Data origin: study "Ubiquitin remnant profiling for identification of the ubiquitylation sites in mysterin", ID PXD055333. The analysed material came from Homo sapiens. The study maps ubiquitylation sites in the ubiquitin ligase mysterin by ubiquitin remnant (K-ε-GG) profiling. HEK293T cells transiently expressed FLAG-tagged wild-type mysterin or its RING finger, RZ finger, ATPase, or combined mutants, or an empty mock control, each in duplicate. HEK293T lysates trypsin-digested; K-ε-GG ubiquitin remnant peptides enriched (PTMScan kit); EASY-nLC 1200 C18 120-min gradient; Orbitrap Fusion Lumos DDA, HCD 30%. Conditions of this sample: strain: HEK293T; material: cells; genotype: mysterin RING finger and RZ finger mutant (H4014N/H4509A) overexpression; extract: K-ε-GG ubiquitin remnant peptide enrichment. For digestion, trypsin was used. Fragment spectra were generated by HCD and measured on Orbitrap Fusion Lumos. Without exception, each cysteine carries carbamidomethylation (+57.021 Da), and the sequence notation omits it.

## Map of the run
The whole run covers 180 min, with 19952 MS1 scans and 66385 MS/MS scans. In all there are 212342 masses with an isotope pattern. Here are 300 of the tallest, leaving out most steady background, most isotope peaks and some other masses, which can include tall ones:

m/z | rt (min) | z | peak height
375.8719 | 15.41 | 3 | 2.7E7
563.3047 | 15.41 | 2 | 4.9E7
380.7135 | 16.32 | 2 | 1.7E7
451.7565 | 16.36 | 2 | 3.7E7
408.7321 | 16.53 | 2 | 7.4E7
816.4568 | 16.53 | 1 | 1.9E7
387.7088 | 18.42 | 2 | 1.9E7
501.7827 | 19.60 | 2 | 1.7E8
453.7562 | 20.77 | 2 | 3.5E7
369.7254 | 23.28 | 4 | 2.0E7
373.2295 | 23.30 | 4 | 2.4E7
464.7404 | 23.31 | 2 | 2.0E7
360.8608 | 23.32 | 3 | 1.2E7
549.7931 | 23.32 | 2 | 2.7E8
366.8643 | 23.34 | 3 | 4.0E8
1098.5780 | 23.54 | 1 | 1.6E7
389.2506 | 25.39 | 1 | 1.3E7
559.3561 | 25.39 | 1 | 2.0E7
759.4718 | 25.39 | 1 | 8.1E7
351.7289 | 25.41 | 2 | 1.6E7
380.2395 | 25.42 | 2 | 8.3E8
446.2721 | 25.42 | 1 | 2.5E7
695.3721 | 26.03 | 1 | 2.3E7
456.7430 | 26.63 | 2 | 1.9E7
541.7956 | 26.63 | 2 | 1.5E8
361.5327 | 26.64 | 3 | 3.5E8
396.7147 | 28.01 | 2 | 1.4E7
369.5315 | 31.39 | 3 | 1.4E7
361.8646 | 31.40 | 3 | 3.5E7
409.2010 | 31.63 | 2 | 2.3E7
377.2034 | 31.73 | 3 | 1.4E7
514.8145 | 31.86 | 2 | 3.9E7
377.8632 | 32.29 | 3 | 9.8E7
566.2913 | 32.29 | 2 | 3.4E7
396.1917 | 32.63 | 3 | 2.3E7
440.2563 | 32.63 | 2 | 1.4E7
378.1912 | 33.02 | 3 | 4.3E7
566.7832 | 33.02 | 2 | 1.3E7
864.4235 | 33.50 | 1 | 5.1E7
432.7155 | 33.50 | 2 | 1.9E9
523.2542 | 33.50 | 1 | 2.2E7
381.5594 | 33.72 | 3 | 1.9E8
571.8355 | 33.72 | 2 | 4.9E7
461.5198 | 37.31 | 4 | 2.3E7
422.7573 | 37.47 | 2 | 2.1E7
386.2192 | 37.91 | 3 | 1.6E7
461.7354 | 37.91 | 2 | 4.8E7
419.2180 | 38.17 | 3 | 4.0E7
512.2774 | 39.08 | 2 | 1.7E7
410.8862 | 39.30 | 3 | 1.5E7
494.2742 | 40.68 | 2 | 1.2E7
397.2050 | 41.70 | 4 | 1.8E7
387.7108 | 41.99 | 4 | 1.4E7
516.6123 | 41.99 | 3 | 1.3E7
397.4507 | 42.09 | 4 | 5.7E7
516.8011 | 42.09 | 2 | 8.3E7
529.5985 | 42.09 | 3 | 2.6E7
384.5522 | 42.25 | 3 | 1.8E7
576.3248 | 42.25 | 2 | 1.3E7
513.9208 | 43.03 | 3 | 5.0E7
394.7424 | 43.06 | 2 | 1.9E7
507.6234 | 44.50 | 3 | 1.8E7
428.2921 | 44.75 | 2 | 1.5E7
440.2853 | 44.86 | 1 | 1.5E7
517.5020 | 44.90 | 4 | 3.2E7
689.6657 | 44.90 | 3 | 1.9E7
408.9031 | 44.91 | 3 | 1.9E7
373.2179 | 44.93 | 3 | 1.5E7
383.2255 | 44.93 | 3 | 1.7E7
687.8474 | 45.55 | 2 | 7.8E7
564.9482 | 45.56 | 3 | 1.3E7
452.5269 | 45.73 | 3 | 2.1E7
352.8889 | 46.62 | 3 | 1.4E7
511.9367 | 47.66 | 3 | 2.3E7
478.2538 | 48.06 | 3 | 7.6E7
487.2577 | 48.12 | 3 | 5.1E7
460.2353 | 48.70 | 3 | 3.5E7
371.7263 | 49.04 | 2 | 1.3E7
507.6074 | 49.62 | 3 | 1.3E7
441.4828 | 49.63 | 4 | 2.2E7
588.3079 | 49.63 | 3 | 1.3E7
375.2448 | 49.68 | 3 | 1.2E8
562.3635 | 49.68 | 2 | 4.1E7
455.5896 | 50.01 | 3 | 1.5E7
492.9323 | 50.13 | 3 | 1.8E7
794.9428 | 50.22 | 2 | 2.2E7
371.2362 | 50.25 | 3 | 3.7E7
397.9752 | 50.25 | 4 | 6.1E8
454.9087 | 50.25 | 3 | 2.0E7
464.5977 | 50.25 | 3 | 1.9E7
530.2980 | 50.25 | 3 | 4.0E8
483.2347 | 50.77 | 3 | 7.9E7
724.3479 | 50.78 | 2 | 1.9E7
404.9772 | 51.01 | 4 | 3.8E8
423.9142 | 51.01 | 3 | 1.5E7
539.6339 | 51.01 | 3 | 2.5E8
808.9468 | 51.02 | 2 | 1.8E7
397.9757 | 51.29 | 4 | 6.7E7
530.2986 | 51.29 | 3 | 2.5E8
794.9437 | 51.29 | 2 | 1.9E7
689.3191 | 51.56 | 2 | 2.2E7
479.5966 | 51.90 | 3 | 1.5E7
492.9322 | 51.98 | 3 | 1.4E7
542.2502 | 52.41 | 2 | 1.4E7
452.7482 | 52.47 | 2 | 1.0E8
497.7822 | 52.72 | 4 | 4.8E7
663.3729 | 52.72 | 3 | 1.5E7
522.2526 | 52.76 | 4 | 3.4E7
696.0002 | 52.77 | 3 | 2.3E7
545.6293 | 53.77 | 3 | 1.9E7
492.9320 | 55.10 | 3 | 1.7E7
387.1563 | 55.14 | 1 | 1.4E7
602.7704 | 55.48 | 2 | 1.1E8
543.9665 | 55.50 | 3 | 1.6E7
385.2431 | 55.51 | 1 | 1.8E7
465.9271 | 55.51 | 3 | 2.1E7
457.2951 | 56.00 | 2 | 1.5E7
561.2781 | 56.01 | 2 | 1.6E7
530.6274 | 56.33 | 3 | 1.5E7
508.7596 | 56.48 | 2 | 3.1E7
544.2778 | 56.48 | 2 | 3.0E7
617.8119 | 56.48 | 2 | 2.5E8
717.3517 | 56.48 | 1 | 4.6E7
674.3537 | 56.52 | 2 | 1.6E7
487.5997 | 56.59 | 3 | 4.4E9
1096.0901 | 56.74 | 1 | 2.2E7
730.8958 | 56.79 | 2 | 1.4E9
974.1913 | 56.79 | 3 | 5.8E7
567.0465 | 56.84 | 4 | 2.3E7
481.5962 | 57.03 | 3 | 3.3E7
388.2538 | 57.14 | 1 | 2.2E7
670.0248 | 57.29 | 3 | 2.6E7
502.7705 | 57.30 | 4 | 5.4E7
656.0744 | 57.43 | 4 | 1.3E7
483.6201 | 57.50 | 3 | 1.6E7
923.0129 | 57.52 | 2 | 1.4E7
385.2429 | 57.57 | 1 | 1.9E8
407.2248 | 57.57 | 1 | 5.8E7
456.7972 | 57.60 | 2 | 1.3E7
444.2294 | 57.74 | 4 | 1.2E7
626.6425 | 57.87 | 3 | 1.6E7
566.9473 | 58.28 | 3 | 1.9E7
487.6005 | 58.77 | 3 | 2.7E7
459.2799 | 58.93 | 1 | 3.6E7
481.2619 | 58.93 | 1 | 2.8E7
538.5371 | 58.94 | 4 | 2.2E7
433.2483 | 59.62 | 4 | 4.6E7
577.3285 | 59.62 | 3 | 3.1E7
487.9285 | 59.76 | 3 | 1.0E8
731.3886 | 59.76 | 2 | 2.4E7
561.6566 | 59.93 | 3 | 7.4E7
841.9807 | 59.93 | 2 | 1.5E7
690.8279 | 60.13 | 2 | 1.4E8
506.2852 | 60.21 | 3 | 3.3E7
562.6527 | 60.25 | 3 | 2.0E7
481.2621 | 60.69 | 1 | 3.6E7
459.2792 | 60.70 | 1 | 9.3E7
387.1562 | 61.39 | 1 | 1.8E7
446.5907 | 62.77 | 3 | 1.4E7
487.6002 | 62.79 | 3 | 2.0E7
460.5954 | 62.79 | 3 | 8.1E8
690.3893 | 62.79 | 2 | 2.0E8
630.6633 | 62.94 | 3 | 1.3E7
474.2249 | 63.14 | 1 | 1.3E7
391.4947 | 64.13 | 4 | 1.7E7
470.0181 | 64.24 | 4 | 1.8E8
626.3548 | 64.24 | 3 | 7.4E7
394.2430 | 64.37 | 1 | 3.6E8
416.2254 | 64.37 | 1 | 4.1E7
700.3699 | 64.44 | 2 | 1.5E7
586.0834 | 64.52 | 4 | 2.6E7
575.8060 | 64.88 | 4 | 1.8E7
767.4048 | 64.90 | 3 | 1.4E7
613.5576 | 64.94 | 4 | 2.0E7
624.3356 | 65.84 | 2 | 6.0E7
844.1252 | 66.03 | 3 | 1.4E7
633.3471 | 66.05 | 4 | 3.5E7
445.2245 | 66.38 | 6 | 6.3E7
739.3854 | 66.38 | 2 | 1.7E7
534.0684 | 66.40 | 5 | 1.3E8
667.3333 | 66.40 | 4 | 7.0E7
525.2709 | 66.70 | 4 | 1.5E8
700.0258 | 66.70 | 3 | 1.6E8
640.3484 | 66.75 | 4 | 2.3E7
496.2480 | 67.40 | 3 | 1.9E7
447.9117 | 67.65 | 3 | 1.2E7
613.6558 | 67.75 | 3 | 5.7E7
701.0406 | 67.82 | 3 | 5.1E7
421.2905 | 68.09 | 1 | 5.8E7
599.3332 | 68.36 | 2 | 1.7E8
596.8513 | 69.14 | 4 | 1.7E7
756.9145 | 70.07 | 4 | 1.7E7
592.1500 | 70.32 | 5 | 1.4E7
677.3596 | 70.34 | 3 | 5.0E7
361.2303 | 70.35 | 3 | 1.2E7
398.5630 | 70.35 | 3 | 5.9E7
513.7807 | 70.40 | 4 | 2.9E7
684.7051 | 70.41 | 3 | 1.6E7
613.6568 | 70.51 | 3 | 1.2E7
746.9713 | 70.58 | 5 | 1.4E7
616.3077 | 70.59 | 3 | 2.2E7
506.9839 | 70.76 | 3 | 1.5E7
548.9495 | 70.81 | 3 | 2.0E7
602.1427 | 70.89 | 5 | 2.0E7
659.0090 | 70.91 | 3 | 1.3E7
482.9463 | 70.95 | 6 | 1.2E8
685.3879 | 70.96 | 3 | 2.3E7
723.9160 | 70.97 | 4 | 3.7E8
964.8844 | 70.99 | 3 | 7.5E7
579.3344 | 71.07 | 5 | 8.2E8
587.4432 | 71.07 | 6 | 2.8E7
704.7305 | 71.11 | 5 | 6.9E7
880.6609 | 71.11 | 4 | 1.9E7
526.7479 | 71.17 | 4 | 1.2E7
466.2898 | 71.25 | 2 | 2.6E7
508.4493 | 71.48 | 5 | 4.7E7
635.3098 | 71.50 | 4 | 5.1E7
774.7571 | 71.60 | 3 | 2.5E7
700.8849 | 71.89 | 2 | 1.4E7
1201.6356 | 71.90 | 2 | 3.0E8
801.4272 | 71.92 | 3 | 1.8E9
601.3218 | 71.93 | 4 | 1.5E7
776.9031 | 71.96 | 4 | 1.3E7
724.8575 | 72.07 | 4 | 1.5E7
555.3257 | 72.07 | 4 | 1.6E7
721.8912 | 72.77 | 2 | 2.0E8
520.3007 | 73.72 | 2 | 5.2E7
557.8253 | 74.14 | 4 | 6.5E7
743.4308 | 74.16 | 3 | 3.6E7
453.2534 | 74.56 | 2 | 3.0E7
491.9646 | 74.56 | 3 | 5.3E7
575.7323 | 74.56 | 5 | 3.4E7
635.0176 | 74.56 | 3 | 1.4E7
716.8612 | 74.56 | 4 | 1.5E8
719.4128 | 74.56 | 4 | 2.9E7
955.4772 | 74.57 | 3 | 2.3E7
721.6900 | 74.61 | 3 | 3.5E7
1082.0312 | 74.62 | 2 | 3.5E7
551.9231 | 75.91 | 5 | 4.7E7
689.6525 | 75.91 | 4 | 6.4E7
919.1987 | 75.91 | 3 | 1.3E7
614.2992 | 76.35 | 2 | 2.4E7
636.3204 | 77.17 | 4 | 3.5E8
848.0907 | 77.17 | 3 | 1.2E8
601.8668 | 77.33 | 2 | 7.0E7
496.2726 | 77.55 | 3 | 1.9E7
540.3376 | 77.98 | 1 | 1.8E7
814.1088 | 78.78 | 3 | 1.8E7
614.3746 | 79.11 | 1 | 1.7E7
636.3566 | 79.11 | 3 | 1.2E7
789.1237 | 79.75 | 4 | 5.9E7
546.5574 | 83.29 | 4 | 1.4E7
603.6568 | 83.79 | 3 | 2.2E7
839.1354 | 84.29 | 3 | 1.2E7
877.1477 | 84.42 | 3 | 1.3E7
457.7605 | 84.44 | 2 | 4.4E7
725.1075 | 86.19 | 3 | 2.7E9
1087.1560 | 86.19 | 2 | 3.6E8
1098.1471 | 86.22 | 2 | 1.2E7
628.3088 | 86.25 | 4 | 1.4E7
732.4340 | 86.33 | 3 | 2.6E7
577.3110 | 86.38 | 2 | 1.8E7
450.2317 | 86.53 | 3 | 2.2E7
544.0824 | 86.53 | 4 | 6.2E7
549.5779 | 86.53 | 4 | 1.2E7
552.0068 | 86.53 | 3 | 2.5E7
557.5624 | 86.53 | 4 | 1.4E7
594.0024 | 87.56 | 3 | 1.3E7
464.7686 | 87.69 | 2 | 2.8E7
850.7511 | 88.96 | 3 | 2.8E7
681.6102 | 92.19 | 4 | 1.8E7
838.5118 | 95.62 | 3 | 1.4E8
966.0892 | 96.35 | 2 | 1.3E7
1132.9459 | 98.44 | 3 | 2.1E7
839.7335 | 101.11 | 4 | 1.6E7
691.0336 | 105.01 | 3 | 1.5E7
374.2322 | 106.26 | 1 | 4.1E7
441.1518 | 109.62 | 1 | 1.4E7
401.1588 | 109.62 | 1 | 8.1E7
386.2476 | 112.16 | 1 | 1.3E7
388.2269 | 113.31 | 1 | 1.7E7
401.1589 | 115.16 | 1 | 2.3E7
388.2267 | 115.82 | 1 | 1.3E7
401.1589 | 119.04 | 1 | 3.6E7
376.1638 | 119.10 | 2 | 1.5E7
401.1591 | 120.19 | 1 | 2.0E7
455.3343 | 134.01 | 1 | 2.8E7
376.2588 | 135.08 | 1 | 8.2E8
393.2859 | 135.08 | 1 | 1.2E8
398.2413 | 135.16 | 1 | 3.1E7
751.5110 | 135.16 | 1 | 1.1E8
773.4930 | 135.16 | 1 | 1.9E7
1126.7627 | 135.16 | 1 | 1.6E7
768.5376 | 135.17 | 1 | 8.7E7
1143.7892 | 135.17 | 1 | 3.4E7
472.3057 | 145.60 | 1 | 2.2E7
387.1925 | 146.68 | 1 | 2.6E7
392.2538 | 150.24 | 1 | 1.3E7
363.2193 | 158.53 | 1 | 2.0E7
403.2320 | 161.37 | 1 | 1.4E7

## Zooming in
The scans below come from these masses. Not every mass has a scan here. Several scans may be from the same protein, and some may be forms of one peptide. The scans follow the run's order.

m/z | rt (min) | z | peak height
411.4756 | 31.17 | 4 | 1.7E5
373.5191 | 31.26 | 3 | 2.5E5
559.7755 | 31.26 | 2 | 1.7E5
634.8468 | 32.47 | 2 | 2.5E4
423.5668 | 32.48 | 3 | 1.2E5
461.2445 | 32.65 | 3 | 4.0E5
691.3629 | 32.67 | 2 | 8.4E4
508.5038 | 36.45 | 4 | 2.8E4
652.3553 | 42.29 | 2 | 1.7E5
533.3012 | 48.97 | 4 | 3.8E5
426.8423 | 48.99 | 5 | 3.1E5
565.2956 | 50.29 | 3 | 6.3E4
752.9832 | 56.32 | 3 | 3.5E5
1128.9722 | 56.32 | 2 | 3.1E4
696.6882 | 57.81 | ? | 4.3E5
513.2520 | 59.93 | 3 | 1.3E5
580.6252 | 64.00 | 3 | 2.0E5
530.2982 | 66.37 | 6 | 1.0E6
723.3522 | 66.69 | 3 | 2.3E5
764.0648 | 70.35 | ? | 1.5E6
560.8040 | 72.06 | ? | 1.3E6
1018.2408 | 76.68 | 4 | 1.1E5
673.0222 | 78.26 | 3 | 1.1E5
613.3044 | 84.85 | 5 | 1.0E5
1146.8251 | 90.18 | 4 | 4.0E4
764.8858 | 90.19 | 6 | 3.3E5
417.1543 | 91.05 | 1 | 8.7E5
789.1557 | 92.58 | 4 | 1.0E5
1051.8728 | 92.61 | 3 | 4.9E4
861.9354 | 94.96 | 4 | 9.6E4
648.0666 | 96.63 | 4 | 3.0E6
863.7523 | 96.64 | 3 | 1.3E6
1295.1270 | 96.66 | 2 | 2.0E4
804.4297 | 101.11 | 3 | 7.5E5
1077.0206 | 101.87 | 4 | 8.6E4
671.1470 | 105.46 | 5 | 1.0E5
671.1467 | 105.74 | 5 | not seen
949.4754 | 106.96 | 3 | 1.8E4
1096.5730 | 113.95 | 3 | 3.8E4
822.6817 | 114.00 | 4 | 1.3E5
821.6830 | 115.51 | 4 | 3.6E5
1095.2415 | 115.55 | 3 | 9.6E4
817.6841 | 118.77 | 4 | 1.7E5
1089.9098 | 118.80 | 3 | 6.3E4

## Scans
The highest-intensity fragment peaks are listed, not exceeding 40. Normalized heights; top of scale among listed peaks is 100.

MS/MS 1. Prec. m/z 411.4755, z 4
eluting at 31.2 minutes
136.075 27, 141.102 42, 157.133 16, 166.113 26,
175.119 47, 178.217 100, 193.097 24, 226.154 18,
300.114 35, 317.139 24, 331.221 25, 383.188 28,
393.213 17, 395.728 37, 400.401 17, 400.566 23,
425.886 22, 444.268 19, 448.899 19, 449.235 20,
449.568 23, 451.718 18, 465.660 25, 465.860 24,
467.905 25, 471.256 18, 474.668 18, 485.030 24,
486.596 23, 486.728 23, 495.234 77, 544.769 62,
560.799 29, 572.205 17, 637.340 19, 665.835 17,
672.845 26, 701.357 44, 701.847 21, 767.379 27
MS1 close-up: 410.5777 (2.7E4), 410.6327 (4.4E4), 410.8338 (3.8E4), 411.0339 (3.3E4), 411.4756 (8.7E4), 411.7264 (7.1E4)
Fragment assignments: y2(2+) = 166.11; y1 = 175.12; y2 = 331.22; y6(2+) = 383.19; y7(2+) = 451.72; y11(3+) = 467.91; y8(2+) = 495.23; y9(2+) = 544.77; y10(2+) = 665.84; y11(2+) = 701.36
Sequences that fit:
1. KLAK[+114.0429]VSHMTSDRR [high]
2. K[+114.0429]LAKVSHMTSDRR [very low]
The peaks do not settle the modification site.
Source protein: Syntaxin-10 (STX10, O60499) (or a close relative)

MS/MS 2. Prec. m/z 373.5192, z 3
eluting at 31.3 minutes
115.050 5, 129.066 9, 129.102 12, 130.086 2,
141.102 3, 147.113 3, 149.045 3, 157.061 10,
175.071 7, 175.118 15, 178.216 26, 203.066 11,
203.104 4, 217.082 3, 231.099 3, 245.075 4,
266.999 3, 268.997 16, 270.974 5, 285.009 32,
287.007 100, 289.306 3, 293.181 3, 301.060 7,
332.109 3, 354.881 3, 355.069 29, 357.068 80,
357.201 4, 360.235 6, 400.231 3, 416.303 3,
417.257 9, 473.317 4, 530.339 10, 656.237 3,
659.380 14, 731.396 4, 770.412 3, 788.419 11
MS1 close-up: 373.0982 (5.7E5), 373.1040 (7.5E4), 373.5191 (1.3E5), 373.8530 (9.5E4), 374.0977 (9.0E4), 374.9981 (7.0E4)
Fragment assignments: b2 = 129.07; y1 = 175.12; y2-17 = 400.23; y2 = 417.26; y3 = 530.34; y4 = 659.38; y5-18 = 770.41; y5 = 788.42
Sequences that fit:
1. GASDEEIK[+114.0429]R [very high]
Source protein: DnaJ homolog subfamily B member 1 (DNAJB1, P25685)

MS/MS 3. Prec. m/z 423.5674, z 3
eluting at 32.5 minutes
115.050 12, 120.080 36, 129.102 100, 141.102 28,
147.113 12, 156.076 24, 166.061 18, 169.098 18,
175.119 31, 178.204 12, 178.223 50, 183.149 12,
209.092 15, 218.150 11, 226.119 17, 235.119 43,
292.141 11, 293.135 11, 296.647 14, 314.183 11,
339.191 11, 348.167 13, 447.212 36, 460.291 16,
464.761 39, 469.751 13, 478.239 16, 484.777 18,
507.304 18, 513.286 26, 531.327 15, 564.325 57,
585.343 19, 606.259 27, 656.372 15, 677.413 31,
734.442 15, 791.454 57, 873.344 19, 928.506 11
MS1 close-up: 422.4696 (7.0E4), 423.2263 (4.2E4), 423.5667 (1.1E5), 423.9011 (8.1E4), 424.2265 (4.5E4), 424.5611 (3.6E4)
Fragment assignments: imm(F) = 120.08; y1 = 175.12; b2-18 = 226.12; b5(2+) = 296.65; y6(2+) = 464.76; b4 = 478.24; y7(2+) = 513.29; y3 = 564.33; y4 = 677.41; y5 = 791.45; y6 = 928.51
Sequences that fit:
1. DKPHNIFK[+114.0429]R [very high]
Source protein: DnaJ homolog subfamily B member 1 (DNAJB1, P25685)

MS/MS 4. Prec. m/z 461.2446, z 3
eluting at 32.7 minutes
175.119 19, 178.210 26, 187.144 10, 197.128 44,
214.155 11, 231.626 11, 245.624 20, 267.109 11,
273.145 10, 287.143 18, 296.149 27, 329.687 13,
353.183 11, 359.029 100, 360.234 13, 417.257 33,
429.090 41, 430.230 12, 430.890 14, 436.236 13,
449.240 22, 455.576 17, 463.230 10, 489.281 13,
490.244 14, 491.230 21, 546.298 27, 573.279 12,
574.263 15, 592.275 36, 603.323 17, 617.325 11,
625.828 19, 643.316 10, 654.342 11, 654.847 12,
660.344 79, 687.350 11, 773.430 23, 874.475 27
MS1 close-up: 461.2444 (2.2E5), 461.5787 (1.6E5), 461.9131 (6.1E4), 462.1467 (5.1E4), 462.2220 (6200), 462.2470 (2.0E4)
Fragment assignments: y1 = 175.12; a2 = 214.16; b4-18(2+) = 245.62; internal-EH = 267.11; b5-18(2+) = 296.15; b3-18 = 353.18; y2 = 417.26; b4-18 = 490.24; b4-17 = 491.23; y3 = 546.30; b5-17 = 592.28; y4-17 = 643.32; y4 = 660.34; y5 = 773.43; y6 = 874.48
Sequences that fit:
1. QIEHTLNEK[+114.0429]R [very high]
Source protein: cAMP-dependent protein kinase catalytic subunit alpha (PRKACA, P17612) (or a close relative)

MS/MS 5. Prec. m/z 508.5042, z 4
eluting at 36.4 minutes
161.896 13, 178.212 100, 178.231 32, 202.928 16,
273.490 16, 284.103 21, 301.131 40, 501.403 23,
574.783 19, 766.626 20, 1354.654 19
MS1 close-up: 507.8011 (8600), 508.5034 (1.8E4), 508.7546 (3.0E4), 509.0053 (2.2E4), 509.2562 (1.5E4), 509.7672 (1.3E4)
Fragment assignments: b2 = 301.13; y9(2+) = 574.78
Sequences that fit:
1. YHPDKNKEPGAEEK[+114.0429]FK [low]
2. YHPDK[+114.0429]NKEPGAEEKFK [very low]
The peaks do not settle the modification site.
Source protein: DnaJ homolog subfamily B member 1 (DNAJB1, P25685), if the peptide is right

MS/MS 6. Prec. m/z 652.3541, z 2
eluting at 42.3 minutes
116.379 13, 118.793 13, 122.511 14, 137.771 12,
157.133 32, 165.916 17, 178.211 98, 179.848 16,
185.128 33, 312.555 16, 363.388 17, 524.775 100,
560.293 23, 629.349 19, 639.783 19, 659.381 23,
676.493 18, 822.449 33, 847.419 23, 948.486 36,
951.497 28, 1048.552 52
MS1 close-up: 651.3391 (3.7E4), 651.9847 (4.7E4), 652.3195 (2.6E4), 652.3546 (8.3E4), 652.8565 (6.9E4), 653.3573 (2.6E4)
Fragment assignments: a2 = 157.13; b2 = 185.13; y9(2+) = 524.78; y10(2+) = 560.29; y6 = 659.38; y7 = 822.45; y8 = 951.50; y9 = 1048.55
Sequences that fit:
1. ALAPEYAK[+114.0429]AAGK [moderate]
2. ALAPEYAKAAGK[+114.0429] [very low]
The peaks do not settle the modification site.
Source protein: Protein disulfide-isomerase (P4HB, P07237)

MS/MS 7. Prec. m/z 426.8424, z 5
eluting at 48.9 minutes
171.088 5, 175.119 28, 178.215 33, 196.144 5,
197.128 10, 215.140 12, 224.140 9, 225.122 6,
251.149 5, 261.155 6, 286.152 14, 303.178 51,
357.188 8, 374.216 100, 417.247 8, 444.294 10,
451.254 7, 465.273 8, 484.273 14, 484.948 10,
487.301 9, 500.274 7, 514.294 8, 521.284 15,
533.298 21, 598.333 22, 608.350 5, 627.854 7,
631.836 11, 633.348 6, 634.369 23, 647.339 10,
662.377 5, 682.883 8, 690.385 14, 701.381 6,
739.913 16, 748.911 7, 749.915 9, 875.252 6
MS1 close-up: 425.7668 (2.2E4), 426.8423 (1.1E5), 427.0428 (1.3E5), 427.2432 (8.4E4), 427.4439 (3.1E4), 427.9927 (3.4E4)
Fragment assignments: y1 = 175.12; a2 = 215.14; b2-18 = 225.12; y2-17 = 286.15; y2 = 303.18; y3-17 = 357.19; y3 = 374.22; y4 = 487.30; b4 = 500.27; precursor(4+) = 533.30; y5 = 634.37; b11-18(2+) = 690.39; b12-18(2+) = 739.91; b12(2+) = 748.91
Sequences that fit:
1. ELEKK[+114.0429]FSGKHVVFIAQR [very low]
2. ELEKKFSGK[+114.0429]HVVFIAQR [very low]
3. ELEK[+114.0429]KFSGKHVVFIAQR [very low]
The peaks do not settle the modification site.
Source protein: Small ribosomal subunit protein eS7 (RPS7, P62081)

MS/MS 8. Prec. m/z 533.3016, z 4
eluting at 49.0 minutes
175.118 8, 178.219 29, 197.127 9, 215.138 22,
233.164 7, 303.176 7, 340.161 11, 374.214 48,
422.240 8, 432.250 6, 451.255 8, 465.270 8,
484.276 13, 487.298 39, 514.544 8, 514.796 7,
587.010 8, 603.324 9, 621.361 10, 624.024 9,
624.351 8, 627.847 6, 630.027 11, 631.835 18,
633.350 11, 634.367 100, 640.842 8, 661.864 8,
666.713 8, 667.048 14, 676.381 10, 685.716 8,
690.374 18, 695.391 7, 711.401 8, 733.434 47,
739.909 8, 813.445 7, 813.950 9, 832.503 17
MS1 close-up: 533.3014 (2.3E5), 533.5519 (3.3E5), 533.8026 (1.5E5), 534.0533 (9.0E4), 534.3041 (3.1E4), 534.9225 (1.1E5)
Fragment assignments: y1 = 175.12; a2 = 215.14; y2 = 303.18; y3 = 374.21; y4 = 487.30; y14(3+) = 587.01; y11(2+) = 621.36; y15(3+) = 630.03; y5 = 634.37; b10-18(2+) = 640.84; b11-18(2+) = 690.37; y6 = 733.43; b12-18(2+) = 739.91; b13-18(2+) = 813.45; b13-18(2+) isotope = 813.95; y7 = 832.50
Sequences that fit:
1. ELEK[+114.0429]KFSGKHVVFIAQR [low]
2. ELEKK[+114.0429]FSGKHVVFIAQR [low]
3. ELEKKFSGK[+114.0429]HVVFIAQR [very low]
The peaks do not settle the modification site.
Source protein: Small ribosomal subunit protein eS7 (RPS7, P62081)

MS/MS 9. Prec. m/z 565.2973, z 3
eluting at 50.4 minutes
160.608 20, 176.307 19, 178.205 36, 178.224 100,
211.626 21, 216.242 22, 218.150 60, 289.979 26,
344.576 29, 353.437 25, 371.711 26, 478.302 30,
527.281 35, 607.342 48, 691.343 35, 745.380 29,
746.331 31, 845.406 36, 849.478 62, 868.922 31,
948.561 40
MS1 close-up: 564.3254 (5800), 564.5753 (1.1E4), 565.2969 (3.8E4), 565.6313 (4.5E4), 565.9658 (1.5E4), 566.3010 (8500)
Fragment assignments: y2 = 218.15; y4 = 478.30; y5 = 607.34; b7 = 746.33; b8 = 845.41; y6 = 849.48; y7 = 948.56
Sequences that fit:
1. KGSEQESVK[+114.0429]EFLAK [high]
Source protein: cAMP-dependent protein kinase catalytic subunit alpha (PRKACA, P17612)

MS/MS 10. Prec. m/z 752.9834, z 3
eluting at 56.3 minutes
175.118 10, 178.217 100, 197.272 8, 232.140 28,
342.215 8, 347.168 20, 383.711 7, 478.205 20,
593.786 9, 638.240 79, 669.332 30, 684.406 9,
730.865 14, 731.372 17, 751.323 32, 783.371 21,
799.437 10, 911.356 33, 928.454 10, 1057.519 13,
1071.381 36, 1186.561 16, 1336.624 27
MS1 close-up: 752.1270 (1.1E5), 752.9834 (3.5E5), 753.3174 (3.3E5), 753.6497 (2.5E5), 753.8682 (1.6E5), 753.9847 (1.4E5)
Fragment assignments: y1 = 175.12; y2 = 232.14; b2 = 342.22; y3 = 347.17; y4 = 478.21; b9(2+) = 593.79; y5 = 638.24; b5 = 684.41; y6 = 751.32; b6 = 799.44; y7 = 911.36; b8 = 1057.52; y8 = 1071.38; b9 = 1186.56
Sequences that fit:
1. VK[+114.0429]QLTDEEECCICMDGR [very high]
Source protein: RING finger protein 141 (RNF141, Q8WVD5)

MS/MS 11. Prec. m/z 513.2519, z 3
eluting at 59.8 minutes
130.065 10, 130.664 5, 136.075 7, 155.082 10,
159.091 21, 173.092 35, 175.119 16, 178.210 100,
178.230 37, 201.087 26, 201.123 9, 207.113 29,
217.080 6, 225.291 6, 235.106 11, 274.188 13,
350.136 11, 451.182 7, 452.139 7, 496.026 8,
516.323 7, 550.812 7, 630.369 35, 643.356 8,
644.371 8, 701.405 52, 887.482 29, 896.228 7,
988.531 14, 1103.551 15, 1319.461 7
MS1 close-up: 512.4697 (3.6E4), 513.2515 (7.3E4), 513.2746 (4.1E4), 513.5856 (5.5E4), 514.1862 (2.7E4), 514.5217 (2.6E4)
Fragment assignments: imm(W) = 159.09; a2 = 173.09; y1 = 175.12; b2 = 201.09; internal-SF-28 = 207.11; internal-ES = 217.08; internal-SF = 235.11; y2 = 274.19; internal-SFD = 350.14; internal-SFDT = 451.18; y3 = 516.32; y4 = 630.37; y5 = 701.41; y6 = 887.48; y7 = 988.53; y8 = 1103.55
Sequences that fit:
1. AESFDTWANK[+114.0429]VR [very high]
Source protein: Lysine-specific demethylase 5C (KDM5C, P41229) (or a close relative)

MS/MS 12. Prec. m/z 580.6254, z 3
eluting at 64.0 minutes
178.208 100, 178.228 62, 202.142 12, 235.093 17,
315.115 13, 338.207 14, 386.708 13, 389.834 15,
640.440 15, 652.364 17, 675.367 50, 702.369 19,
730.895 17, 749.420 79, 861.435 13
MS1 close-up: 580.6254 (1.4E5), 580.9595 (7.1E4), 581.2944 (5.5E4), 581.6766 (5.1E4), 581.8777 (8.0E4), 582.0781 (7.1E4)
Fragment assignments: a2 = 235.09; y6 = 652.36; y11(2+) = 675.37; y12-17(2+) = 730.90; y7 = 749.42
Sequences that fit:
1. MMQPFNK[+114.0429]PSGTFIK [low]
Source protein: DBIRD complex subunit ZNF326 (ZNF326, Q5BKZ1), if the peptide is right

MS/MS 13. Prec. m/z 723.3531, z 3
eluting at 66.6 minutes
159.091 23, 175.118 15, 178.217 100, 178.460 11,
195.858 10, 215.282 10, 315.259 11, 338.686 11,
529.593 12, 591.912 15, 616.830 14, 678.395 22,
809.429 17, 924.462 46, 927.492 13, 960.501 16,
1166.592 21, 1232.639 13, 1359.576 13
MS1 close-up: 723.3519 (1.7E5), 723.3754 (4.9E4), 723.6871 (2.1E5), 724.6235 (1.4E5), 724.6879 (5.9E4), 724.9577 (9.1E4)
Fragment assignments: imm(W) = 159.09; y1 = 175.12; y5 = 678.40; y6 = 809.43; y7 = 924.46; y8 = 1166.59
Sequences that fit:
1. WKDEDISQK[+114.0429]DMYNIIR [high]
Source protein: Holocytochrome c-type synthase (HCCS, P53701)

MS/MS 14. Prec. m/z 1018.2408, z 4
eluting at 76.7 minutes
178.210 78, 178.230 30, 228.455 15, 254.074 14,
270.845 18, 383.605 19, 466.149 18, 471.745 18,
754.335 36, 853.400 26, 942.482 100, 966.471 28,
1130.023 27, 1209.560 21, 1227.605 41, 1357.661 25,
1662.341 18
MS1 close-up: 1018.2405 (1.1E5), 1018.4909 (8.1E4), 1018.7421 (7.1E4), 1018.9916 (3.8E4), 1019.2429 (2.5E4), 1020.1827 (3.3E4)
Fragment assignments: -
Sequences that fit: unidentified

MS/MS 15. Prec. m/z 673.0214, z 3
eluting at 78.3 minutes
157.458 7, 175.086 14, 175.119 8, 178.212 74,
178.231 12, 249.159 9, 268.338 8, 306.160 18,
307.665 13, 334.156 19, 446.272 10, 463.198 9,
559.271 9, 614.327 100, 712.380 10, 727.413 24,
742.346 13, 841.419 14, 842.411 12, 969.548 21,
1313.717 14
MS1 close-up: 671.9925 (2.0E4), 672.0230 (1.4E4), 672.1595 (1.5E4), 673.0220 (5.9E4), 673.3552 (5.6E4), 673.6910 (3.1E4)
Fragment assignments: y1 = 175.12; a2 = 306.16; y5(2+) = 307.67; b2 = 334.16; b3 = 463.20; y5 = 614.33; y12-18(2+) = 712.38; y6 = 727.41; y7 = 969.55; y11 = 1313.72
Sequences that fit:
1. FWEIQGSSLK[+114.0429]IPNVER [high]
Source protein: Lysine-specific demethylase 5C (KDM5C, P41229) (or a close relative)

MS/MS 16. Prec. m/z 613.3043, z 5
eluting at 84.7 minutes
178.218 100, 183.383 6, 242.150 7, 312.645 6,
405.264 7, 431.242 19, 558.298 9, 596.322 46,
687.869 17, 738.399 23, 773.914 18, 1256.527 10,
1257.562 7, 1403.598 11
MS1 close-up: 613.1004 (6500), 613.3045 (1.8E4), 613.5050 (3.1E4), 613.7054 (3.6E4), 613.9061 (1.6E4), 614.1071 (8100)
Fragment assignments: b2 = 242.15; y11(2+) = 687.87; y12(2+) = 738.40; y13(2+) = 773.91; b10 = 1256.53; b11 = 1403.60
Sequences that fit:
1. LQEGYDHSYYFIATFITDHIRHHAK [high]
Source protein: S-formylglutathione hydrolase (ESD, P10768)

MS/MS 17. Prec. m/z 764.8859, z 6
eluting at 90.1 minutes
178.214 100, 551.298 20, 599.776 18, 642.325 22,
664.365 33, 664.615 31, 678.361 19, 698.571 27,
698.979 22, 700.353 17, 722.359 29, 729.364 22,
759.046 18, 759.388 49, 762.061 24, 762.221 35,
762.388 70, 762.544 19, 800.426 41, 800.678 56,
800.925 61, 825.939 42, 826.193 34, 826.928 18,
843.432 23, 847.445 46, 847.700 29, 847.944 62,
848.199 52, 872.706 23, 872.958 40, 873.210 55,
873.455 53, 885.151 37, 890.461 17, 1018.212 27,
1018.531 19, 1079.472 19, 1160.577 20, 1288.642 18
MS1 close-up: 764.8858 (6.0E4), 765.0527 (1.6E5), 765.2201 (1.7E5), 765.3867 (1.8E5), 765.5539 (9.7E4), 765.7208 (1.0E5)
Fragment assignments: y14(3+) = 551.30; b11(2+) = 599.78; y5 = 642.33; y17(3+) = 664.37; b6 = 722.36; y6 = 729.36; precursor-17(6+) = 762.06; y23(3+) = 885.15; b10-18 = 1079.47; y10 = 1160.58; y11 = 1288.64
Sequences that fit:
1. DVAHWLGCSATSTFNFHPNVRPVPLELHIQGFNISHTQTR [low]
Source protein: U5 small nuclear ribonucleoprotein 200 kDa helicase (SNRNP200, O75643), if the peptide is right

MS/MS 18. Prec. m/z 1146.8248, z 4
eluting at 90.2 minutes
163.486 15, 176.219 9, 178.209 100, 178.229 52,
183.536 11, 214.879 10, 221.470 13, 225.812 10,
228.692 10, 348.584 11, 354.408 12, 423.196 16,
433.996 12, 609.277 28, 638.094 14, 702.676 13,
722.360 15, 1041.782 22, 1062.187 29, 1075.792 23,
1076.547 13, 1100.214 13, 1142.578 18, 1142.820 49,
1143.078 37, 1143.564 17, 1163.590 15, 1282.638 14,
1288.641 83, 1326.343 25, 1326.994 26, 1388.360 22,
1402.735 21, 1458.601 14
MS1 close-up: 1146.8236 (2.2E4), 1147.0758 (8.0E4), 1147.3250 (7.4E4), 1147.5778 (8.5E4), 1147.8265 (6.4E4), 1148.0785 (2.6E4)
Fragment assignments: b4 = 423.20; b5 = 609.28; b6 = 722.36; precursor-17(4+) = 1142.58; precursor-17(4+) isotope = 1142.82; precursor-17(4+) 2nd isotope = 1143.08; y10-17 = 1143.56; y11 = 1288.64
Sequences that fit:
1. DVAHWLGCSATSTFNFHPNVRPVPLELHIQGFNISHTQTR [low]
Source protein: U5 small nuclear ribonucleoprotein 200 kDa helicase (SNRNP200, O75643), if the peptide is right

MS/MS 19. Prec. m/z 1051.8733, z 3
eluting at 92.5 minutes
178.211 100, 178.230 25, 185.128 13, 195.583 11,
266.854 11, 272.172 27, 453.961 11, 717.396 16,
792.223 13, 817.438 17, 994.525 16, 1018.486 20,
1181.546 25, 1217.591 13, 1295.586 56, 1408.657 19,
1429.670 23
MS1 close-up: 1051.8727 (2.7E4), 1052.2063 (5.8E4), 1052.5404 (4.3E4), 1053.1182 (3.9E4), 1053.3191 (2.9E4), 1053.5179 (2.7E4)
Fragment assignments: b2 = 185.13; y9 = 1018.49; y10 = 1181.55; y11 = 1295.59; y12 = 1408.66
Sequences that fit:
1. LAEPSQMLK[+114.0429]HAVVNLINYQDDAELATR [low]
Source protein: Catenin beta-1 (CTNNB1, P35222), if the peptide is right

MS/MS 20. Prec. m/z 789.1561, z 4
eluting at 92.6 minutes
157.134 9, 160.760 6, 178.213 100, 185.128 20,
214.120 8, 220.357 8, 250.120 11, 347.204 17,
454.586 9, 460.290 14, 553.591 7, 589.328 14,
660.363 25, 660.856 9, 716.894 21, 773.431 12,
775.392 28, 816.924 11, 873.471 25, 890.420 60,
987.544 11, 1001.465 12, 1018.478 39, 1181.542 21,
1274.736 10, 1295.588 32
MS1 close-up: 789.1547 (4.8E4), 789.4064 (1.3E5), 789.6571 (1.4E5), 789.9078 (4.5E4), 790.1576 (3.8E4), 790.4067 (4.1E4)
Fragment assignments: a2 = 157.13; b2 = 185.13; internal-VN = 214.12; y3 = 347.20; y4 = 460.29; y5 = 589.33; y6 = 660.36; y7 = 775.39; b14(2+) = 816.92; b15(2+) = 873.47; y8 = 890.42; y9 = 1018.48; y10 = 1181.54; y11 = 1295.59
Sequences that fit:
1. LAEPSQMLK[+114.0429]HAVVNLINYQDDAELATR [high]
Source protein: Catenin beta-1 (CTNNB1, P35222)

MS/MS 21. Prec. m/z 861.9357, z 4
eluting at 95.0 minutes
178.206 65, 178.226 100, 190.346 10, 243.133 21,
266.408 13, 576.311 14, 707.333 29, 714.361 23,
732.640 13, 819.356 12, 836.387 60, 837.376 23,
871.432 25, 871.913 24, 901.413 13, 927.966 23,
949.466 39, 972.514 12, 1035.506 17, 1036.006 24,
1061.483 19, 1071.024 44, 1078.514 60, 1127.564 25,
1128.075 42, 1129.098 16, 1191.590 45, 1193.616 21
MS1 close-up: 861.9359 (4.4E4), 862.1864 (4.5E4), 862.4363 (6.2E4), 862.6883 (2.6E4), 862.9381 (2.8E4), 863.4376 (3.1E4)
Fragment assignments: internal-LE = 243.13; y6 = 707.33; b19(3+) = 714.36; y7-17 = 819.36; y7 = 836.39; b15(2+) = 871.43; b16(2+) = 927.97; y8 = 949.47; b18(2+) = 1035.51; b18(2+) isotope = 1036.01; y9-17 = 1061.48; b19(2+) = 1071.02; y9 = 1078.51; b20(2+) = 1127.56; b20(2+) isotope = 1128.08; y10 = 1191.59
Sequences that fit:
1. IVK[+114.0429]PNGEKPDEFESGISQALLELEMNSDLK [low]
2. IVKPNGEK[+114.0429]PDEFESGISQALLELEMNSDLK [very low]
The peaks do not settle the modification site.
Source protein: Small ribosomal subunit protein eS7 (RPS7, P62081)

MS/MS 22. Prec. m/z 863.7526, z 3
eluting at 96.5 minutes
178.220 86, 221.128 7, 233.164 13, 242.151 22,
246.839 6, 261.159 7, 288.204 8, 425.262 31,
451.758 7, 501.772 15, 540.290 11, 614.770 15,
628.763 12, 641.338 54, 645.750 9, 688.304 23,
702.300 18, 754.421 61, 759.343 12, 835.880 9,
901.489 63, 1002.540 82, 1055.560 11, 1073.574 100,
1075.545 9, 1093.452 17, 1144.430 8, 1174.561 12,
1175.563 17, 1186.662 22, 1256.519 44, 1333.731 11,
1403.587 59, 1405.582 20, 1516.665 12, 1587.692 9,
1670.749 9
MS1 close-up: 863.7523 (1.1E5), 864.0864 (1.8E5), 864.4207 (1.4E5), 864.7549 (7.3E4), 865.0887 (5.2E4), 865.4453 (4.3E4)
Relative to scan 16, this peptide measures about 473.25 Da lighter. Shared peaks include that scan's b2, b10 and b11. Moved by the same mass, divided by the ion's charge: scan 16's y12(2+) to 501.77 (y8(2+) here).
Fragment assignments: internal-FI-28 = 233.16; b2 = 242.15; internal-FI = 261.16; y2 = 288.20; y3 = 425.26; y8(2+) = 501.77; y4 = 540.29; b10(2+) = 628.76; y5 = 641.34; b6-18 = 688.30; b11(2+) = 702.30; y6 = 754.42; b14-18(2+) = 835.88; y7 = 901.49; y8 = 1002.54; y9-18 = 1055.56; y9 = 1073.57; b9 = 1093.45; y19(2+) = 1174.56; y10 = 1186.66; b10 = 1256.52; y11 = 1333.73; b11 = 1403.59; b12 = 1516.67; b13 = 1587.69; b14-18 = 1670.75
Sequences that fit:
1. LQEGYDHSYYFIATFITDHIR [very high]
Source protein: S-formylglutathione hydrolase (ESD, P10768)

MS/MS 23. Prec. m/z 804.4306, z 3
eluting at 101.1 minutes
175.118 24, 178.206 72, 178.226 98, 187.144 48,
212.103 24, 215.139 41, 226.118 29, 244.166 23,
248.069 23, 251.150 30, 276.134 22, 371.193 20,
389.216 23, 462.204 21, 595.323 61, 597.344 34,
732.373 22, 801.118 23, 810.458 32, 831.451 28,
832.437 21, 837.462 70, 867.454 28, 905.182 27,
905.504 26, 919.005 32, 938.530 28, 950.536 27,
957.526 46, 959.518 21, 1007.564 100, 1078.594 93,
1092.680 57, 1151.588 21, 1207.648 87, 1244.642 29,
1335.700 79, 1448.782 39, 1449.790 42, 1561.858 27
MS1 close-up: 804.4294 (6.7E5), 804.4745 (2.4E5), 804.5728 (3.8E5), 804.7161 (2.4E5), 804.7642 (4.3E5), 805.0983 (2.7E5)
Fragment assignments: y1 = 175.12; a2 = 187.14; b2 = 215.14; internal-SC = 248.07; internal-FQ = 276.13; internal-LQE = 371.19; internal-IFQ = 389.22; b4 = 462.20; y5 = 595.32; y6 = 837.46; y15(2+) = 919.01; y7 = 950.54; b16(2+) = 959.52; y8 = 1007.56; y9 = 1078.59; y10 = 1207.65; y11 = 1335.70; y12 = 1448.78; y12 isotope = 1449.79; y13 = 1561.86
Sequences that fit:
1. ITSCIFQLLQEAGIK[+114.0429]TAFTR [very high]
Source protein: Bifunctional phosphoribosylaminoimidazole carboxylase/phosphoribosylaminoimidazole succinocarboxamide synthetase (PAICS, P22234)

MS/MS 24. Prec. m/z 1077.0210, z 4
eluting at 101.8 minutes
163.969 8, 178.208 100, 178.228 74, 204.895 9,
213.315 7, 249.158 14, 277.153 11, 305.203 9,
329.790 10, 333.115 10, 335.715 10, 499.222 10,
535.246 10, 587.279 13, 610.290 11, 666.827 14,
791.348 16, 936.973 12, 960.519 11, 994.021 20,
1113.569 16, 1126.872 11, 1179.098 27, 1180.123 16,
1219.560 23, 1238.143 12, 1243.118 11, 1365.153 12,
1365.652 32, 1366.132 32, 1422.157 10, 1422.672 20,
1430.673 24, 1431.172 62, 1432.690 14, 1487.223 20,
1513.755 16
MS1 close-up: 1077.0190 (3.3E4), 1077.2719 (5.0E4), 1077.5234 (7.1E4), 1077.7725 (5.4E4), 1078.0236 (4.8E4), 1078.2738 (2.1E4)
Fragment assignments: a2 = 249.16; b2 = 277.15; b4 = 535.25; y5 = 587.28; b6 = 791.35; y16(2+) = 936.97; y20(2+) = 1179.10; b10 = 1219.56; y21(2+) = 1243.12; y23(2+) = 1365.15; y23(2+) isotope = 1365.65; y24-17(2+) = 1422.16; y24(2+) = 1430.67; y24(2+) isotope = 1431.17; y25(2+) = 1487.22
Sequences that fit:
1. YIEEQQATQQLIMDEQDQQLEMVSGSIQVLK[+114.0429]HMSGR [high]
Source protein: Syntaxin-10 (STX10, O60499)

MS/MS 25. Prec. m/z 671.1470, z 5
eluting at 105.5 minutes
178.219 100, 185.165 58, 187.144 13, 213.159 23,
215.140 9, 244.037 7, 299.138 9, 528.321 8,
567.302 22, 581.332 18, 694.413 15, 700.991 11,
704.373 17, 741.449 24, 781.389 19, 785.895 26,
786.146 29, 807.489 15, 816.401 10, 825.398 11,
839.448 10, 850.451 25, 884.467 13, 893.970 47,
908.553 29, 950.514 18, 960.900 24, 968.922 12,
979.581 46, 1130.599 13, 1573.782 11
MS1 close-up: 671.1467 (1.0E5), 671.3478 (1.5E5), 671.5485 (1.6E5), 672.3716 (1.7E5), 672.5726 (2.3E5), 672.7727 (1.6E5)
Fragment assignments: a2 = 185.17; b2 = 213.16; y5 = 581.33; y6 = 694.41; y7 = 807.49; y8 = 908.55; y9 = 979.58
Sequences that fit:
1. IVYYYHDADGHFHLIDGDKIATLISSFLK [low]
Source protein: Phosphoacetylglucosamine mutase (PGM3, O95394), if the peptide is right

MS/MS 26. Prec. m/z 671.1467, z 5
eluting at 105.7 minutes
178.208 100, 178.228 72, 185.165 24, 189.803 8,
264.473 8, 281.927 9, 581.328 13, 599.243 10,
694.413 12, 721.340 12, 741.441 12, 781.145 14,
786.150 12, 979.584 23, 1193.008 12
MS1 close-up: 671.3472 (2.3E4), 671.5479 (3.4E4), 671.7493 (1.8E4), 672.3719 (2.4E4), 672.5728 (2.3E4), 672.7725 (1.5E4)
Fragment assignments: a2 = 185.17; y5 = 581.33; y6 = 694.41; y9 = 979.58
Sequences that fit:
1. IVYYYHDADGHFHLIDGDKIATLISSFLK [low]
Source protein: Phosphoacetylglucosamine mutase (PGM3, O95394), if the peptide is right

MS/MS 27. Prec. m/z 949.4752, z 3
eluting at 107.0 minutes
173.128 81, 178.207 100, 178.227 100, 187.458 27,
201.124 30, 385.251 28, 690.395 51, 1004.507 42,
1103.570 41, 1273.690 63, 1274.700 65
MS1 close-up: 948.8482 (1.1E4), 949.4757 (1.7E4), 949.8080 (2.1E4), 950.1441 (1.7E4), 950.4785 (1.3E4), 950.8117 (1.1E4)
Fragment assignments: a2 = 173.13; b2 = 201.12; y5 = 690.40; y8 = 1004.51; y9 = 1103.57; y11 = 1273.69; y11 isotope = 1274.70
Sequences that fit:
1. SIEWDLEDLEETIGIVEANPGK[+114.0429]FK [low]
2. SIEWDLEDLEETIGIVEANPGKFK[+114.0429] [very low]
The peaks do not settle the modification site.
Source protein: Syntaxin-10 (STX10, O60499), if the peptide is right

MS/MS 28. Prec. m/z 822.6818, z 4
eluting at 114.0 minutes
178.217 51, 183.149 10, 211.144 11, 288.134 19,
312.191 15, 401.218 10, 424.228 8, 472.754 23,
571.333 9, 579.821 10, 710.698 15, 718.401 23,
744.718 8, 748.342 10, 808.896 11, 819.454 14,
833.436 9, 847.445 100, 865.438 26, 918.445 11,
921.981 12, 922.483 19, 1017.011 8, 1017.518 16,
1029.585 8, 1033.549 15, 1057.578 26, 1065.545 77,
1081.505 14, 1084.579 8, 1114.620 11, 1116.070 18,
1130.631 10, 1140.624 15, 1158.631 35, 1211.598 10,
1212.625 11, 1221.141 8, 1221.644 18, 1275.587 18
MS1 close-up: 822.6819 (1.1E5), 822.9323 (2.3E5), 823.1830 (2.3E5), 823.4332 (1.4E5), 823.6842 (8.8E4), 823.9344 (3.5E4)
Fragment assignments: internal-PL-28 = 183.15; internal-PL = 211.14; internal-PW[+3.9949] = 288.13; internal-PLT = 312.19; internal-PW[+3.9949]I = 401.22; b7(2+) = 424.23; b8(2+) = 472.75; b5 = 571.33; b10(2+) = 579.82; y18(3+) = 710.70; b6 = 718.40; y6 = 748.34; y14(2+) = 808.90; a7 = 819.45; y15-64(2+) = 833.44; b7 = 847.45; y15(2+) = 865.44; y8 = 918.45; y16(2+) = 921.98; y16(2+) isotope = 922.48; y17(2+) = 1017.01; y17(2+) isotope = 1017.52; a9 = 1029.59; y18-64(2+) = 1033.55; b9 = 1057.58; y18(2+) = 1065.55; y9 = 1081.51; y19(2+) = 1116.07; a10 = 1130.63; b10-18 = 1140.62; b10 = 1158.63; y11-64 = 1211.60; b21-17(2+) = 1212.63; b21(2+) = 1221.14; b21(2+) isotope = 1221.64; y11 = 1275.59
Sequences that fit:
1. IRFPGFEPLTPW[+3.9949]ILDLLGHYAVM[+15.9949]NNPTR [high]
Source protein: Interleukin enhancer-binding factor 2 (ILF2, Q12905)

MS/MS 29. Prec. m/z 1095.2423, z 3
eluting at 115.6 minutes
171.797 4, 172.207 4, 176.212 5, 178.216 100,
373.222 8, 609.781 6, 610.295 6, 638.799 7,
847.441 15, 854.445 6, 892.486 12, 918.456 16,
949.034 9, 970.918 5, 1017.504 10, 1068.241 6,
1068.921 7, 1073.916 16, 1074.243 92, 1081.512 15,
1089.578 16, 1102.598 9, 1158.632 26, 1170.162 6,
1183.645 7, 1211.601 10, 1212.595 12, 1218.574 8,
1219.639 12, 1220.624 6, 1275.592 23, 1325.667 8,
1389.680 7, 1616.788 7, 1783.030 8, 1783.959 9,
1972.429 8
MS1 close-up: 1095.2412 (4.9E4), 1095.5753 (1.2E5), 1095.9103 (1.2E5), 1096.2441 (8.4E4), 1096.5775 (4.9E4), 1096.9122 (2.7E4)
Against scan 28, this peptide measures about 3.99 Da lighter. The peaks in common include that scan's b7, b10, y8, y9 and y11.
Fragment assignments: y3 = 373.22; y10(2+) = 609.78; b7 = 847.44; y8-64 = 854.45; y8 = 918.46; precursor-64(3+) = 1073.92; y9 = 1081.51; precursor-17(3+) = 1089.58; b10 = 1158.63; b20(2+) = 1183.65; y11-64 = 1211.60; y11-64 isotope = 1212.60; y10 = 1218.57; y11 = 1275.59; y14 = 1616.79
Sequences that fit:
1. IRFPGFEPLTPWILDLLGHYAVM[+15.9949]NNPTR [high]
Source protein: Interleukin enhancer-binding factor 2 (ILF2, Q12905)

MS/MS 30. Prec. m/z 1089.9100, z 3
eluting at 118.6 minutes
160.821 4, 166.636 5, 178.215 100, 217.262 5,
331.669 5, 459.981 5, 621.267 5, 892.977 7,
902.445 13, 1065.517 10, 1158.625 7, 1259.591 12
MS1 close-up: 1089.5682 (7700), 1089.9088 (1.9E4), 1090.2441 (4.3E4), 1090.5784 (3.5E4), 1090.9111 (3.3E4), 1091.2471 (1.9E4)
Against scan 29, this peptide measures about 16.00 Da lighter. The peaks in common include scan 29's b10. Moved by the same mass: that scan's y8 to 902.45, y9 to 1065.52, y11 to 1259.59.
Fragment assignments: y8 = 902.45; y9 = 1065.52; b10 = 1158.63; y11 = 1259.59
Sequences that fit:
1. IRFPGFEPLTPWILDLLGHYAVMNNPTR [low]
Source protein: Interleukin enhancer-binding factor 2 (ILF2, Q12905), if the peptide is right

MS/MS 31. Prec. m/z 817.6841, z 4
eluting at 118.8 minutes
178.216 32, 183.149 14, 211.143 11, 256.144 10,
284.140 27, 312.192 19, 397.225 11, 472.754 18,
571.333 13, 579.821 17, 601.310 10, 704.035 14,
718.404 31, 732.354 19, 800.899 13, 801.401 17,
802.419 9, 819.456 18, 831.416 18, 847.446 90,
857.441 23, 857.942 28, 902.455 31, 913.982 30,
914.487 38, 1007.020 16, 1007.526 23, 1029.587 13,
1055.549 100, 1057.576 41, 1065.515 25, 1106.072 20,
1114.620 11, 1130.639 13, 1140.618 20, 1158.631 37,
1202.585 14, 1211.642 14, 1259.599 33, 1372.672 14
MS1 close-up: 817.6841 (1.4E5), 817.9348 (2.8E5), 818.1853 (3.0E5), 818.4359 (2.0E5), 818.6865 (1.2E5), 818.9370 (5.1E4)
Relative to scan 29, this peptide measures about 16.00 Da lighter. Shared peaks include that scan's b7 and b10. Shifted by that mass: that scan's y8 to 902.46, y9 to 1065.52, y10 to 1202.59, y11 to 1259.60.
Fragment assignments: internal-PL-28 = 183.15; internal-PL = 211.14; internal-PW-28 = 256.14; internal-PW = 284.14; internal-PLT = 312.19; internal-PWI = 397.23; b8(2+) = 472.75; b5 = 571.33; b10(2+) = 579.82; y5 = 601.31; y18(3+) = 704.04; b6 = 718.40; y14(2+) = 800.90; y14(2+) isotope = 801.40; a7 = 819.46; y7 = 831.42; b7 = 847.45; y15(2+) = 857.44; y15(2+) isotope = 857.94; y8 = 902.46; y16(2+) = 913.98; y16(2+) isotope = 914.49; y17(2+) = 1007.02; y17(2+) isotope = 1007.53; a9 = 1029.59; y18(2+) = 1055.55; b9 = 1057.58; y9 = 1065.52; y19(2+) = 1106.07; a10 = 1130.64; b10-18 = 1140.62; b10 = 1158.63; y10 = 1202.59; y11 = 1259.60; y12 = 1372.67
Sequences that fit:
1. IRFPGFEPLTPWILDLLGHYAVMNNPTR [very high]
Source protein: Interleukin enhancer-binding factor 2 (ILF2, Q12905)

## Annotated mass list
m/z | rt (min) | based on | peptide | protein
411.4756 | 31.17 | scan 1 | KLAK[+114.0429]VSHMTSDRR (site uncertain) | STX10 (or a close relative)
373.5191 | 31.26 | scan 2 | GASDEEIK[+114.0429]R | DNAJB1
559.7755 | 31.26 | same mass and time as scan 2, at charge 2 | GASDEEIK[+114.0429]R | DNAJB1
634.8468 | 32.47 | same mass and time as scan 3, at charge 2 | DKPHNIFK[+114.0429]R | DNAJB1
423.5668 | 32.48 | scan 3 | DKPHNIFK[+114.0429]R | DNAJB1
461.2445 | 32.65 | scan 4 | QIEHTLNEK[+114.0429]R | PRKACA (or a close relative)
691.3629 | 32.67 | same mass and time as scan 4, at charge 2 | QIEHTLNEK[+114.0429]R | PRKACA (or a close relative)
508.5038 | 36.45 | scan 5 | YHPDKNKEPGAEEK[+114.0429]FK (only a guess) | DNAJB1, if the peptide is right
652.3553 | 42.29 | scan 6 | ALAPEYAK[+114.0429]AAGK (site uncertain) | P4HB
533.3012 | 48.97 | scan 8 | ELEK[+114.0429]KFSGKHVVFIAQR (site uncertain) | RPS7
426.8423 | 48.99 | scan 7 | ELEKK[+114.0429]FSGKHVVFIAQR (site uncertain) | RPS7
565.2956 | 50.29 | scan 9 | KGSEQESVK[+114.0429]EFLAK | PRKACA
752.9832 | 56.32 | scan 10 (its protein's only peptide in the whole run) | VK[+114.0429]QLTDEEECCICMDGR | RNF141 (rests on one peptide)
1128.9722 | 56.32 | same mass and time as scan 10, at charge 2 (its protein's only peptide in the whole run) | VK[+114.0429]QLTDEEECCICMDGR | RNF141 (rests on one peptide)
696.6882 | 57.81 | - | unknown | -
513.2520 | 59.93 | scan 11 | AESFDTWANK[+114.0429]VR | KDM5C (or a close relative)
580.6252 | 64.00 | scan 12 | MMQPFNK[+114.0429]PSGTFIK (uncertain) | ZNF326, if the peptide is right
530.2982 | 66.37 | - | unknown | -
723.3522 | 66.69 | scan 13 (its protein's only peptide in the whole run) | WKDEDISQK[+114.0429]DMYNIIR | HCCS (rests on one peptide)
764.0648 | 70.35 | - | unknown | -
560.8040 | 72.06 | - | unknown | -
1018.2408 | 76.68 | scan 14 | unknown | -
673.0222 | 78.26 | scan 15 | FWEIQGSSLK[+114.0429]IPNVER | KDM5C (or a close relative)
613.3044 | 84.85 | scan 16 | LQEGYDHSYYFIATFITDHIRHHAK | ESD
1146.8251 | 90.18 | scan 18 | DVAHWLGCSATSTFNFHPNVRPVPLELHIQGFNISHTQTR (uncertain) | SNRNP200, if the peptide is right
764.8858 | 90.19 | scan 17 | DVAHWLGCSATSTFNFHPNVRPVPLELHIQGFNISHTQTR (uncertain) | SNRNP200, if the peptide is right
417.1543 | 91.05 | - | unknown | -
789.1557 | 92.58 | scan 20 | LAEPSQMLK[+114.0429]HAVVNLINYQDDAELATR | CTNNB1
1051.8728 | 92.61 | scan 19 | LAEPSQMLK[+114.0429]HAVVNLINYQDDAELATR (uncertain) | CTNNB1, if the peptide is right
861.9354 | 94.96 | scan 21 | IVK[+114.0429]PNGEKPDEFESGISQALLELEMNSDLK (site uncertain) | RPS7
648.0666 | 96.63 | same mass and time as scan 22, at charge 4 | LQEGYDHSYYFIATFITDHIR | ESD
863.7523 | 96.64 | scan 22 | LQEGYDHSYYFIATFITDHIR | ESD
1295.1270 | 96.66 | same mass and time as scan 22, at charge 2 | LQEGYDHSYYFIATFITDHIR | ESD
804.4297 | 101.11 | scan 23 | ITSCIFQLLQEAGIK[+114.0429]TAFTR | PAICS
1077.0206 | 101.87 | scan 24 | YIEEQQATQQLIMDEQDQQLEMVSGSIQVLK[+114.0429]HMSGR | STX10
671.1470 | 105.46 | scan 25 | IVYYYHDADGHFHLIDGDKIATLISSFLK (uncertain) | PGM3, if the peptide is right
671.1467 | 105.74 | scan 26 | IVYYYHDADGHFHLIDGDKIATLISSFLK (uncertain) | PGM3, if the peptide is right
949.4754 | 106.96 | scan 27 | SIEWDLEDLEETIGIVEANPGK[+114.0429]FK (only a guess) | STX10, if the peptide is right
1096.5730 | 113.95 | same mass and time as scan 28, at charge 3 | IRFPGFEPLTPW[+3.9949]ILDLLGHYAVM[+15.9949]NNPTR | ILF2
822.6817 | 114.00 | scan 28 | IRFPGFEPLTPW[+3.9949]ILDLLGHYAVM[+15.9949]NNPTR | ILF2
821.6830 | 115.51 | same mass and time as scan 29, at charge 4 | IRFPGFEPLTPWILDLLGHYAVM[+15.9949]NNPTR | ILF2
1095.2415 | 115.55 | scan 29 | IRFPGFEPLTPWILDLLGHYAVM[+15.9949]NNPTR | ILF2
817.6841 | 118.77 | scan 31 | IRFPGFEPLTPWILDLLGHYAVMNNPTR | ILF2
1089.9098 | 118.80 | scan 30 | IRFPGFEPLTPWILDLLGHYAVMNNPTR (uncertain) | ILF2, if the peptide is right

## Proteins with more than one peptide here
- Scans 1 and 24: 2 peptides of Syntaxin-10 (STX10, O60499). These scans cover residues 148-183 and 215-227 of its 249 residues. 1 of the peptides could also come from a close relative. Scan 27 may belong here too.
- Scans 2 and 3: 2 peptides of DnaJ homolog subfamily B member 1 (DNAJB1, P25685). These scans cover residues 14-22 and 241-249 of its 340 residues. Scan 5 may belong here too.
- Scans 4 and 9: 2 peptides of cAMP-dependent protein kinase catalytic subunit alpha (PRKACA, P17612). These scans cover residues 9-22 and 85-94 of its 351 residues. 1 of the peptides could also come from a close relative.
- Scans 7, 8 and 21: 2 peptides of Small ribosomal subunit protein eS7 (RPS7, P62081). These scans cover residues 8-37 and 82-98 of its 194 residues.
- Scans 11 and 15: 2 peptides of Lysine-specific demethylase 5C (KDM5C, P41229). These scans cover residues 92-107 and 767-778 of its 1560 residues. Each could also come from a close relative.
- Scans 16 and 22: 2 peptides of S-formylglutathione hydrolase (ESD, P10768). These scans cover residues 254-278 of its 282 residues.